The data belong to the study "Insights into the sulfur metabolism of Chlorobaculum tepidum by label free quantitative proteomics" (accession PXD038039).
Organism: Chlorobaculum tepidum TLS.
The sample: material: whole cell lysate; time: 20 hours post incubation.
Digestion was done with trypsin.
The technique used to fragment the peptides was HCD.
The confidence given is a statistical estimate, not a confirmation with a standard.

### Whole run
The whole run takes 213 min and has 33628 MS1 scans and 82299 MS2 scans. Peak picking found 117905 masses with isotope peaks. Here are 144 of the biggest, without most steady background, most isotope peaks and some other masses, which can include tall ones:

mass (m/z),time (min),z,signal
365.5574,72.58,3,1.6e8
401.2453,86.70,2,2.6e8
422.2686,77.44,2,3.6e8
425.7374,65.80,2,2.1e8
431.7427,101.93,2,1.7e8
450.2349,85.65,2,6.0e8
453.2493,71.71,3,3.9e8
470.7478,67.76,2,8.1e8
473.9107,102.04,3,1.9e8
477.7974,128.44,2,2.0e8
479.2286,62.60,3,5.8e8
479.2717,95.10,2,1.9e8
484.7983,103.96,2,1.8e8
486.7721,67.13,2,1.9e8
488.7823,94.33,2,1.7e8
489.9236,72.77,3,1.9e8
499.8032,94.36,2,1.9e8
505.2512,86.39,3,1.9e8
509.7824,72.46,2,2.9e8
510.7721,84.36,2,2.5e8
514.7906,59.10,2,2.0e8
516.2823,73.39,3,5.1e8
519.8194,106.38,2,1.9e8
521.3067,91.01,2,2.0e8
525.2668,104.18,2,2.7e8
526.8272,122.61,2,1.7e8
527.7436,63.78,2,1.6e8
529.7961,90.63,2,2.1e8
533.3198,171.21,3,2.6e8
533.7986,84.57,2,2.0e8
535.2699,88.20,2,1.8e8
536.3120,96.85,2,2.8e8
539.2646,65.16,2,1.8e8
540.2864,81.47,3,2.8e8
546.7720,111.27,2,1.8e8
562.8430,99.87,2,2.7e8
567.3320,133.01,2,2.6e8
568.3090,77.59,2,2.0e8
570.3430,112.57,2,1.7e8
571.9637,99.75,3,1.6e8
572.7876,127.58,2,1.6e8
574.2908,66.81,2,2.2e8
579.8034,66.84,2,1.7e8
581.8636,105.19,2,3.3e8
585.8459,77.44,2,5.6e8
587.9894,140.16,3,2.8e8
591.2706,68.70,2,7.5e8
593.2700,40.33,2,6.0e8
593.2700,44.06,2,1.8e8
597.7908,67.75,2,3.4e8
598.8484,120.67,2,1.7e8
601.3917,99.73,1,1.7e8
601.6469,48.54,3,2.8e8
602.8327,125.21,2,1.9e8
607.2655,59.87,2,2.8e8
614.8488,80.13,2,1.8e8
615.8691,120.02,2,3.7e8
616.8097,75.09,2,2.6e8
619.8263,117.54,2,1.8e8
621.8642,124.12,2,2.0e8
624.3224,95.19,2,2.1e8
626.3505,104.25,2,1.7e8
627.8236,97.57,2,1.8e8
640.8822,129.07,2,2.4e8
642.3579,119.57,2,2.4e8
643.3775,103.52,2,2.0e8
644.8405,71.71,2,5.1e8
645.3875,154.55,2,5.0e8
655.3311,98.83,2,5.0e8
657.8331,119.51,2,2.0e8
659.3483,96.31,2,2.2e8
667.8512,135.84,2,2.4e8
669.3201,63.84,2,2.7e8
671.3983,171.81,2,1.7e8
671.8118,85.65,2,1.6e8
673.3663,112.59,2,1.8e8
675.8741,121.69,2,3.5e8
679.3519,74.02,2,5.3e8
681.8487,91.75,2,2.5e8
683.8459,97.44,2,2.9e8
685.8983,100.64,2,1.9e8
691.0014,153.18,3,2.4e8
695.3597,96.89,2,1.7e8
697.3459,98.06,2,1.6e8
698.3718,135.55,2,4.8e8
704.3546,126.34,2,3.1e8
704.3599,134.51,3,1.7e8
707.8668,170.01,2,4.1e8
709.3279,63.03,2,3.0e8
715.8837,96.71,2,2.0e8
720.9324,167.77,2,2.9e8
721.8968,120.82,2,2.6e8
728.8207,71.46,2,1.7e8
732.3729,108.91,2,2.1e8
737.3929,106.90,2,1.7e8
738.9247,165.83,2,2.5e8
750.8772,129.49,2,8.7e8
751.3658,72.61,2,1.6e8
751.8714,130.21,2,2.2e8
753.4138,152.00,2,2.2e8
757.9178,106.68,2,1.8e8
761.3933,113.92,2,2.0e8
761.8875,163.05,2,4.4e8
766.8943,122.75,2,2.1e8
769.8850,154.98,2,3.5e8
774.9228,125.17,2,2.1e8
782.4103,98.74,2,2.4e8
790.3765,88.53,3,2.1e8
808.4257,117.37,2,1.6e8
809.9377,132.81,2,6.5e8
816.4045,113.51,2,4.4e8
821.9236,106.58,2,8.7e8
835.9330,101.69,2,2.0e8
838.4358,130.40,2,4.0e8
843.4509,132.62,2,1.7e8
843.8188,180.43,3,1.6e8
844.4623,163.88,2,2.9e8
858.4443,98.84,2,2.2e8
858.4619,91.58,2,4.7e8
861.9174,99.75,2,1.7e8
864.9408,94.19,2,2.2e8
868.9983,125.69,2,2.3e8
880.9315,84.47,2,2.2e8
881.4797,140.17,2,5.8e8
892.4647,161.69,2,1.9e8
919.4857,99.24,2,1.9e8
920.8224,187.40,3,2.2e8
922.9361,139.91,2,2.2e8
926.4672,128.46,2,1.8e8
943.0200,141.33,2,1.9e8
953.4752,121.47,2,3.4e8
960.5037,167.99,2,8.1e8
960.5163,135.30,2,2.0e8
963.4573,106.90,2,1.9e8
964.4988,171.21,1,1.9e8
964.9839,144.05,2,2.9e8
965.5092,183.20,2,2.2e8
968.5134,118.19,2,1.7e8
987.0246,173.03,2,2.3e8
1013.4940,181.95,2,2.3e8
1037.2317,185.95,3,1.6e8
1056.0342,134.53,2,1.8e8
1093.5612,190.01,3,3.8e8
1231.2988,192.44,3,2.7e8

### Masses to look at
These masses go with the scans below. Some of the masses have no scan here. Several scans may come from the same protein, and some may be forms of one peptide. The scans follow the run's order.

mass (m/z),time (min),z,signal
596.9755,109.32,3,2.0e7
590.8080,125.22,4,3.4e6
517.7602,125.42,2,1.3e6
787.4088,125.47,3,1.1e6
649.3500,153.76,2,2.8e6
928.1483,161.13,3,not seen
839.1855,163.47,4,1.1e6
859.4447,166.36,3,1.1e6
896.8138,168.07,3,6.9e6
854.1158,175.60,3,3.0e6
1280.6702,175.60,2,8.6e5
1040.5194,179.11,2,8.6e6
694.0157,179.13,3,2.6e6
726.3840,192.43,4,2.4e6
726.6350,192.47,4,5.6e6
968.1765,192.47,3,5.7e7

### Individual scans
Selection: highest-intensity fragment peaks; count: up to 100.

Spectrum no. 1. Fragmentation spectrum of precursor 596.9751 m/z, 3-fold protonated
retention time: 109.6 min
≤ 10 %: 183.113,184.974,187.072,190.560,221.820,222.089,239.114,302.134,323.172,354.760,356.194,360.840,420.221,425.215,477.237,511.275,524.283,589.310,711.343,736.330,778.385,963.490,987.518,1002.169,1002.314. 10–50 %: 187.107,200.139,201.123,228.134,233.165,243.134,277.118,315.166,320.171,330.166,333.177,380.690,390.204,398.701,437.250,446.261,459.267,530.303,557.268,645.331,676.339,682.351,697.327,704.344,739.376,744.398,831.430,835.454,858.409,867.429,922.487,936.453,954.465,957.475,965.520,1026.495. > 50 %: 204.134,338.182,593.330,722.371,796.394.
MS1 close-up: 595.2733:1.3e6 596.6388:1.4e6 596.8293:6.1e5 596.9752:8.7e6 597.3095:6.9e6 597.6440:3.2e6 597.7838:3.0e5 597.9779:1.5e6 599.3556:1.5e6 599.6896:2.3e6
ID: VTHVSTGGGASLEFLEGK (prob. 99%)
Fragment annotation: b2-H2O at 183.11 | int EG at 187.07 | y2-NH3 at 187.11 | b2 at 201.12 | y2 at 204.13 | int TH at 239.11 | int LE at 243.13 | int EF at 277.12 | y3-H2O at 315.17 | b3-H2O at 320.17 | int SLE at 330.17 | y3 at 333.18 | b3 at 338.18 | int LEF at 390.20 | b9++ at 398.70 | b10-H2O++ at 425.22 | b4 at 437.25 | y4 at 446.26 | int SLEF at 477.24 | b5 at 524.28 | y5 at 593.33 | b7 at 682.35 | y6 at 722.37 | b8 at 739.38 | b9-H2O at 778.39 | b9 at 796.39 | y7 at 835.45 | b10 at 867.43 | y8 at 922.49 | b11-H2O at 936.45 | b11 at 954.47

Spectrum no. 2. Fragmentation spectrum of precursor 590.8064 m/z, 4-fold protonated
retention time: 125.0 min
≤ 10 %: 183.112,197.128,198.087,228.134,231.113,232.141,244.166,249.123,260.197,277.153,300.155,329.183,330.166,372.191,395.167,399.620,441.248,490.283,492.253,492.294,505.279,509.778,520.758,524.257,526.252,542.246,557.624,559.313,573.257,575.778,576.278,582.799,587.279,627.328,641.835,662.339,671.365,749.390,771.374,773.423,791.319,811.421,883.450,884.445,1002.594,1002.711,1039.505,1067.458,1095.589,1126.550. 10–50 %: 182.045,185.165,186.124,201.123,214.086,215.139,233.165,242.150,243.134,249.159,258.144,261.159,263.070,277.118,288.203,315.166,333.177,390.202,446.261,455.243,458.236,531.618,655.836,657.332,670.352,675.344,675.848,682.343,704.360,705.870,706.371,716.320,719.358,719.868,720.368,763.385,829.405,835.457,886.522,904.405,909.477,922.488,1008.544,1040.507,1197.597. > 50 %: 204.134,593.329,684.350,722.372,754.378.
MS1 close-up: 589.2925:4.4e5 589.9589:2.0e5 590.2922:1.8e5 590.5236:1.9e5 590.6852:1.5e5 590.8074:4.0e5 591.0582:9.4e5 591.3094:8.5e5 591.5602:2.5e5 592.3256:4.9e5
Relative to scan 1, this peptide measures about 571.29 Da heavier. Shared peaks include scan 1's y2, y3, y4, y5, y6, y7 and y8. Moved by the same mass, divided by the ion's charge: scan 1's b3 to 909.48 (b9 here), b4 to 1008.54 (b10 here), b5 to 1095.59 (b11 here), b9++ to 684.35 (b15++ here).
ID: AGLSDKVTHVSTGGGASLEFLEGK (prob. 99%)
Fragment annotation: int LS-H2O at 183.11 | y2-H2O at 186.12 | int LS at 201.12 | y2 at 204.13 | int LE-CO at 215.14 | int FL-CO at 233.17 | b3 at 242.15 | int LE at 243.13 | int EF-CO at 249.12 | int GLS at 258.14 | int FL at 261.16 | int EF at 277.12 | int LEG at 300.16 | y3-H2O at 315.17 | b4 at 329.18 | int SLE at 330.17 | y3 at 333.18 | int LEF-H2O at 372.19 | int LEF at 390.20 | y4 at 446.26 | b9++ at 455.24 | y12++ at 582.80 | y5 at 593.33 | b13++ at 627.33 | b14++ at 655.84 | b15-H2O++ at 675.34 | b15-H2O++ M+1 at 675.85 | b15++ at 684.35 | y6-H2O at 704.36 | b16++ at 719.87 | b16++ M+1 at 720.37 | y6 at 722.37 | b17-H2O++ at 754.38 | b17++ at 763.39 | y7 at 835.46 | b19++ at 884.45 | b9 at 909.48 | y8 at 922.49 | b10 at 1008.54 | b11 at 1095.59

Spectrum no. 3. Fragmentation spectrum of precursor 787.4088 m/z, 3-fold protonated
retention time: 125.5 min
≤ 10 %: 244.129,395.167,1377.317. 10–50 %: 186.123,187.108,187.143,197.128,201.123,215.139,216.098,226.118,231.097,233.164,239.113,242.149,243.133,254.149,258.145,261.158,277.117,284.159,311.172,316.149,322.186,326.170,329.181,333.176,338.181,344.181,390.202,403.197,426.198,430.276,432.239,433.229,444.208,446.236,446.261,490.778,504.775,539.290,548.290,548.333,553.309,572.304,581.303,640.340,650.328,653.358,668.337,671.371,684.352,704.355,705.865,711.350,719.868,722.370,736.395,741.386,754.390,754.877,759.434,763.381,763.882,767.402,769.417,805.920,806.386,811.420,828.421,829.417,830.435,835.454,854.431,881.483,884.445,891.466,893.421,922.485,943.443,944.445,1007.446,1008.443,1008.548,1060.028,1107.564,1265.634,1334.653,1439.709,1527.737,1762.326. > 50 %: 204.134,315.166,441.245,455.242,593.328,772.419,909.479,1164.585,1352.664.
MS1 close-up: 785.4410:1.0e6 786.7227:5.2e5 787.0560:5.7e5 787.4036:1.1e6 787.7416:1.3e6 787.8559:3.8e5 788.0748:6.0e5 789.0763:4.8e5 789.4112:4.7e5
Same neutral mass as scan 2, in a different charge state. Recurring here: scan 2's b19++, y2, y3, y4, y5, y6, y7 and y8.
ID: AGLSDKVTHVSTGGGASLEFLEGK (prob. 99%)
Fragment annotation: y2-H2O at 186.12 | y2-NH3 at 187.11 | int LS at 201.12 | y2 at 204.13 | int LE-CO at 215.14 | int TGG at 216.10 | int FL-CO at 233.16 | int TH at 239.11 | b3 at 242.15 | int LE at 243.13 | int DK at 244.13 | int GLS at 258.15 | int FL at 261.16 | int EF at 277.12 | b4-H2O at 311.17 | y3-H2O at 315.17 | y3-NH3 at 316.15 | b4 at 329.18 | y3 at 333.18 | int VTH at 338.18 | int LEF at 390.20 | b5-H2O at 426.20 | b5 at 444.21 | b9-H2O++ at 446.24 | y4 at 446.26 | b9++ at 455.24 | b10++ at 504.78 | b11-H2O++ at 539.29 | b11++ at 548.29 | b6 at 572.30 | y5 at 593.33 | b7-H2O at 653.36 | b7 at 671.37 | b15++ at 684.35 | y6-H2O at 704.36 | b16-NH3++ at 711.35 | b16++ at 719.87 | y6 at 722.37 | b17++ at 763.38 | b17++ M+1 at 763.88 | b8 at 772.42 | y7 at 835.45 | a9 at 881.48 | b19++ at 884.45 | b9-H2O at 891.47 | b9 at 909.48 | y8 at 922.49 | b10 at 1008.55 | y21++ at 1060.03 | y11 at 1107.56 | y12 at 1164.59 | y13 at 1265.63 | y14-H2O at 1334.65 | y14 at 1352.66

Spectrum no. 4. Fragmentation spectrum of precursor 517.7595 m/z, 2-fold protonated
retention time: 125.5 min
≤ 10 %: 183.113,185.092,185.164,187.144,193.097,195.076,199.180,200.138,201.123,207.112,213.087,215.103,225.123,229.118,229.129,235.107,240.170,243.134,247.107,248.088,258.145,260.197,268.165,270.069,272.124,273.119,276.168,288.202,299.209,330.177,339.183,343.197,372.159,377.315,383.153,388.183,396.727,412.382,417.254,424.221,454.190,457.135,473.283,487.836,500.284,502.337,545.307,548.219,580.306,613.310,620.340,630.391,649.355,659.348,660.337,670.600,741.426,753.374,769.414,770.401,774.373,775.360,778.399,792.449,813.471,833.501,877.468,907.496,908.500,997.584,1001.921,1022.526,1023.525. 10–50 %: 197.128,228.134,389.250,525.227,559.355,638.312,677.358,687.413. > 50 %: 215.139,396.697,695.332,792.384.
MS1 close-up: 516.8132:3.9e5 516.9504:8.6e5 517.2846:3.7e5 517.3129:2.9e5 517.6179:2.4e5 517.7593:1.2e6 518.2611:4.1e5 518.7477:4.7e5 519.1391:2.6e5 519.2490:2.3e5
ID: ELPGIAALND with a sodium ion in place of a proton (+21.982 Da); the site is not settled (prob. 90%)
Fragment annotation: int LN-CO at 200.14 | a2 at 215.14 | b2-H2O at 225.12 | int LN at 228.13 | b2 at 243.13 | int LPG at 268.17 | y2 at 270.07 | y3 at 383.15 | y4 at 454.19 | y5 at 525.23 | y6 at 638.31 | y7 at 695.33 | y8-H2O at 774.37 | y8-NH3 at 775.36 | y8 at 792.38

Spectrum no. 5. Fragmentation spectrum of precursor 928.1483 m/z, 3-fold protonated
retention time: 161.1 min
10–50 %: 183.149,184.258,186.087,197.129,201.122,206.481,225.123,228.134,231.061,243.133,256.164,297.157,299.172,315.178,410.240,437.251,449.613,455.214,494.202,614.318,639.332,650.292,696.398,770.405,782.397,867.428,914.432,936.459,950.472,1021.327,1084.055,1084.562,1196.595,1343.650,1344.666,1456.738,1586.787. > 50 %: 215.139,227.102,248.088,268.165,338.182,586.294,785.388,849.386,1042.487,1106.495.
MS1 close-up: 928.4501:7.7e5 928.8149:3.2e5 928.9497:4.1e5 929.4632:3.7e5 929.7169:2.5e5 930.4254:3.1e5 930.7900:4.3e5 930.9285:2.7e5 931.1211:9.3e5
Relative to scan 1, this peptide measures about 993.52 Da heavier. The peaks in common include scan 1's b2, b3, b4 and b10.
ID: VTHVSTGGGASLEFLEGKELPGIAALND (prob. 90%)
Fragment annotation: int GGA at 186.09 | b2 at 201.12 | y2-NH3 at 231.06 | y2 at 248.09 | int IAA at 256.16 | int LPG at 268.17 | int ALN at 299.17 | b3 at 338.18 | int PGIAA at 410.24 | b4 at 437.25 | y8 at 770.41 | b10 at 867.43 | b11-H2O at 936.46 | b19++ at 950.47 | b22++ at 1084.06 | b22++ M+1 at 1084.56 | b13 at 1196.60 | b14 at 1343.65 | b15 at 1456.74
Further peaks fit a co-eluting peptide: KIPELDALTM[+15.9949]SYNAIQEGAAGVDM[+15.9949]GR (3+, m/z 928.11): y4 at 494.20 | y6 at 650.29 | y9 at 849.39 | y11 at 1106.50

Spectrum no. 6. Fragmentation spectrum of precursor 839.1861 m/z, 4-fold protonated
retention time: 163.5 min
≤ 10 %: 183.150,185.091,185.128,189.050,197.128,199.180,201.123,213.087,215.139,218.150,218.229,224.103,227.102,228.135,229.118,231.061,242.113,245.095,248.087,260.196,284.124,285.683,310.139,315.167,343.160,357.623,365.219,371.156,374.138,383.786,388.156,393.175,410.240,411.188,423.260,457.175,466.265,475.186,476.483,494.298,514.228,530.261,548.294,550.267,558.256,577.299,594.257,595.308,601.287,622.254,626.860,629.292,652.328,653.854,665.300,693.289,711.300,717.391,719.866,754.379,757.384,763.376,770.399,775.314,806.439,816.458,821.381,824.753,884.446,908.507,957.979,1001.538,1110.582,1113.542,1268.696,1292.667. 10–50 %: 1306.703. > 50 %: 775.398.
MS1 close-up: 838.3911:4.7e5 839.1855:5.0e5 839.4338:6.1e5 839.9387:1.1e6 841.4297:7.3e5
Relative to scan 3, this peptide measures about 993.51 Da heavier. Shared peaks include that scan's b11++, b16++, b17++ and b19++.
ID: AGLSDKVTHVSTGGGASLEFLEGKELPGIAALND (prob. 60%); alternatively anything else (prob. 40%)
Fragment annotation: y2-NH3 at 231.06 | y2 at 248.09 | y3-H2O at 343.16 | b11++ at 548.29 | b16++ at 719.87 | b17-H2O++ at 754.38 | b17++ at 763.38 | y8 at 770.40 | b19++ at 884.45 | b20++ at 957.98 | b26++ at 1292.67

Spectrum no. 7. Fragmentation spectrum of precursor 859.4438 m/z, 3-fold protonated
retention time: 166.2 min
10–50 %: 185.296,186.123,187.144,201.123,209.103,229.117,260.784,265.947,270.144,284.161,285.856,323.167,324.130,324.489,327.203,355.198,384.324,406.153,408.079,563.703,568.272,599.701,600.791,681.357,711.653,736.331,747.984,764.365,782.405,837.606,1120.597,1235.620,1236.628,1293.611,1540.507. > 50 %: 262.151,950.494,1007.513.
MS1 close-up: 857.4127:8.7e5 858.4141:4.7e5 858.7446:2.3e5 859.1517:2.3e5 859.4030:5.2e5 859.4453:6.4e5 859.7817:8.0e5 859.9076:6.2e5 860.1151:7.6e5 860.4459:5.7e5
ID: VEPVSAISAGM[+15.9949]IGLDIGPATIETYR (prob. 90%)
Fragment annotation: a2 at 201.12 | b2 at 229.12 | int PAT at 270.14 | int PVS at 284.16 | int PVSA at 355.20 | y4 at 568.27 | y5 at 681.36 | y6 at 782.41 | y8 at 950.49 | y9 at 1007.51 | y10 at 1120.60 | y11 at 1235.62

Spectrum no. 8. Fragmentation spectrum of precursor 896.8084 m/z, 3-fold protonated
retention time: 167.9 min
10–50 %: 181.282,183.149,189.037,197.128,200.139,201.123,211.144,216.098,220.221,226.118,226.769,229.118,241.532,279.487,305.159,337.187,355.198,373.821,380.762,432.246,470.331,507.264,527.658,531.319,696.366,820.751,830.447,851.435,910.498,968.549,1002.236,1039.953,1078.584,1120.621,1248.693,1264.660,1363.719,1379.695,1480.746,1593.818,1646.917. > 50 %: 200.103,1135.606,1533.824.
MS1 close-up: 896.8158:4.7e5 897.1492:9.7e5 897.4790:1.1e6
ID: VEPVSAISAGMIGLDIGPATIETYRK (prob. 90%)
Fragment annotation: a2 at 201.12 | int SAG at 216.10 | int GPA at 226.12 | b2 at 229.12 | int PVSA at 355.20 | y5 at 696.37 | y7 at 910.50 | y9 at 1078.58 | y10 at 1135.61 | y11 at 1248.69 | y12 at 1363.72 | y14 at 1533.82 | y15 at 1646.92

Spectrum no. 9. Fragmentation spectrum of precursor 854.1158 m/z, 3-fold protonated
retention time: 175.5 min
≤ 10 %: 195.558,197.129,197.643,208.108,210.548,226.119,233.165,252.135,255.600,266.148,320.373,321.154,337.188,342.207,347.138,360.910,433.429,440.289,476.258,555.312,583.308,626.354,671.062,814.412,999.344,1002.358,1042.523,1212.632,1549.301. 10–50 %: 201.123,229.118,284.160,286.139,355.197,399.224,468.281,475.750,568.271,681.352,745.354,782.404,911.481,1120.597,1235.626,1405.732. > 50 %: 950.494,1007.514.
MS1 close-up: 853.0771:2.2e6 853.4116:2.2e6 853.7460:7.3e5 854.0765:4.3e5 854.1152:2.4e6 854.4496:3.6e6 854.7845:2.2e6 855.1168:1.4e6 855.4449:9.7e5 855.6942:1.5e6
Against scan 7, this peptide measures about 15.98 Da lighter. Recurring here: that scan's b2, y4, y5, y6, y8, y9, y10 and y11.
ID: VEPVSAISAGMIGLDIGPATIETYR (prob. 99%)
Fragment annotation: int PV at 197.13 | a2 at 201.12 | int GPA at 226.12 | b2 at 229.12 | int PVS-H2O at 266.15 | int PVS at 284.16 | int GLD at 286.14 | y2-NH3 at 321.15 | int SAGM at 347.14 | int PVSA at 355.20 | int IGLD at 399.22 | int PVSAI at 468.28 | y8++ at 475.75 | a6 at 555.31 | y4 at 568.27 | b6 at 583.31 | y5 at 681.35 | y6 at 782.40 | b10 at 911.48 | y8 at 950.49 | y9 at 1007.51 | b11 at 1042.52 | y10 at 1120.60 | b13 at 1212.63 | y11 at 1235.63 | y13 at 1405.73

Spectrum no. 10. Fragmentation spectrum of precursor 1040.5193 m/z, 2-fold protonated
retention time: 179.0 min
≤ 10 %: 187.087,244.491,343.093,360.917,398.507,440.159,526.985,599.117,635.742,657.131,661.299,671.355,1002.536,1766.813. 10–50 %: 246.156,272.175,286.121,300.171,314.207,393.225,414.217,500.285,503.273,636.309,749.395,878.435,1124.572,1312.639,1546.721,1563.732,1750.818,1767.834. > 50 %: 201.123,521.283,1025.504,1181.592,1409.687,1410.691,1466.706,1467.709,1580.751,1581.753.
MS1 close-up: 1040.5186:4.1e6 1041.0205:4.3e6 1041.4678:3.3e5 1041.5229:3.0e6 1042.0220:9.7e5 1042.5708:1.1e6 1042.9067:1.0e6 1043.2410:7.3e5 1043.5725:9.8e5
ID: TVLWNGPMGVFEIDQFAR (prob. 99%)
Fragment annotation: b2 at 201.12 | y2 at 246.16 | int LW-CO at 272.18 | int GPM at 286.12 | int LW at 300.17 | b3 at 314.21 | y3 at 393.23 | int LWN at 414.22 | b4 at 500.29 | y4-H2O at 503.27 | y4 at 521.28 | y5 at 636.31 | int PMGVFE at 661.30 | b6 at 671.36 | y6 at 749.40 | y7 at 878.44 | y8 at 1025.50 | y9 at 1124.57 | y10 at 1181.59 | y11 at 1312.64 | y12 at 1409.69 | y12 M+1 at 1410.69 | y13 at 1466.71 | y13 M+1 at 1467.71 | y14-NH3 at 1563.73 | y14 at 1580.75 | y14 M+1 at 1581.75

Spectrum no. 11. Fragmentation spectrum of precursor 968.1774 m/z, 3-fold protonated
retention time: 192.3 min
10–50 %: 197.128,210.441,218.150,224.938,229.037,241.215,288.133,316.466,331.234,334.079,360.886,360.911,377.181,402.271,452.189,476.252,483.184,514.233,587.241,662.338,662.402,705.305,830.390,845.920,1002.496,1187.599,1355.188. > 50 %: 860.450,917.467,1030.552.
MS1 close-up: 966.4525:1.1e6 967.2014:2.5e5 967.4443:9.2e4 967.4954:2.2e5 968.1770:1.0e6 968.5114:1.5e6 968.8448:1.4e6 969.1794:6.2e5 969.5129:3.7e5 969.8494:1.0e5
ID: GTFAVAQALADATAEGAITIIGGGDSAAAIAK (prob. 90%)
Fragment annotation: y2 at 218.15 | b3-H2O at 288.13 | y3 at 331.23 | b4 at 377.18 | y4 at 402.27 | b5 at 476.25 | y10 at 860.45 | y11 at 917.47 | y12 at 1030.55

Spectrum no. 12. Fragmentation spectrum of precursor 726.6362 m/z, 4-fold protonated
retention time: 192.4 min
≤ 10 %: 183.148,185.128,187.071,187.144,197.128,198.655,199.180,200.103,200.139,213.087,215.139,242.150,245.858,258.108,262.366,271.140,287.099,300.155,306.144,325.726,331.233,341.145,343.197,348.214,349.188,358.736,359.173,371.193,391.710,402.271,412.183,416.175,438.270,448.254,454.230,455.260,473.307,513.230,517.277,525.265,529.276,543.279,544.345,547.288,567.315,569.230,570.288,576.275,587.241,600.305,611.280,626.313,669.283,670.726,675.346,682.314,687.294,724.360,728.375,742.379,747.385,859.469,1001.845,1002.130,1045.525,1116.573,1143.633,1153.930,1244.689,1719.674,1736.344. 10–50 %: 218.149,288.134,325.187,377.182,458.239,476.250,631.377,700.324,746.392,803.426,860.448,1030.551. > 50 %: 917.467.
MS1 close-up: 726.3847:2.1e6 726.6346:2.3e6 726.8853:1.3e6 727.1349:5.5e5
ID: GTFAVAQALADATAEGAITIIGGGDSAAAIAK picked at isotope +1 (prob. 99%)
Fragment annotation: int AL at 185.13 | int AD at 187.07 | int IT-CO at 187.14 | int IT-H2O at 197.13 | int AQ at 200.10 | y2-H2O at 200.14 | int IT at 215.14 | y2 at 218.15 | int AVA at 242.15 | int ADA at 258.11 | int AQA at 271.14 | int GGGD at 287.10 | b3-H2O at 288.13 | int LAD at 300.16 | b3 at 306.14 | y3 at 331.23 | int GAIT at 343.20 | a4 at 349.19 | b4-H2O at 359.17 | int ALAD at 371.19 | b4 at 377.18 | y4 at 402.27 | a5 at 448.25 | b5-H2O at 458.24 | y5 at 473.31 | b5 at 476.25 | b6-H2O at 529.28 | y6 at 544.35 | b6 at 547.29 | y7 at 631.38 | b7 at 675.35 | b8-H2O at 728.38 | y9 at 803.43 | b9 at 859.47 | y10 at 860.45 | y11 at 917.47 | y12 at 1030.55 | b11 at 1045.53 | b12 at 1116.57 | y13 at 1143.63 | y14 at 1244.69

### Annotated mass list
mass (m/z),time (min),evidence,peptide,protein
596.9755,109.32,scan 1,VTHVSTGGGASLEFLEGK,pgk
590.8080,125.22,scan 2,AGLSDKVTHVSTGGGASLEFLEGK,pgk
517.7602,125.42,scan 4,ELPGIAALND + a sodium ion in place of a proton (+21.982 Da) (site open),pgk
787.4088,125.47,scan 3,AGLSDKVTHVSTGGGASLEFLEGK,pgk
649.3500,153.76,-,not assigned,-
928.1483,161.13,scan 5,VTHVSTGGGASLEFLEGKELPGIAALND,pgk
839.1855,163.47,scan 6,AGLSDKVTHVSTGGGASLEFLEGKELPGIAALND (uncertain),"pgk, if the peptide is right"
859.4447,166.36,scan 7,VEPVSAISAGM[+15.9949]IGLDIGPATIETYR,pgk
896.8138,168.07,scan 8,VEPVSAISAGMIGLDIGPATIETYRK,pgk
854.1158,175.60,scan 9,VEPVSAISAGMIGLDIGPATIETYR,pgk
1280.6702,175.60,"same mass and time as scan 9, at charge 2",VEPVSAISAGMIGLDIGPATIETYR,pgk
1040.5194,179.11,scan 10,TVLWNGPMGVFEIDQFAR,pgk
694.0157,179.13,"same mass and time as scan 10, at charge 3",TVLWNGPMGVFEIDQFAR,pgk
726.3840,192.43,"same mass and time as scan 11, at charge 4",GTFAVAQALADATAEGAITIIGGGDSAAAIAK,pgk
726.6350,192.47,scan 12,GTFAVAQALADATAEGAITIIGGGDSAAAIAK picked at isotope +1,pgk
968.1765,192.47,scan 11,GTFAVAQALADATAEGAITIIGGGDSAAAIAK,pgk

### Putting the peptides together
- Scans 1, 2, 3, 4, 5, 7, 8, 9, 10, 11 and 12: 8 peptides of Phosphoglycerate kinase (pgk, Q8KAE1). These scans cover residues 282-307 and 314-397 of its 397 residues. Scan 6 may belong here too.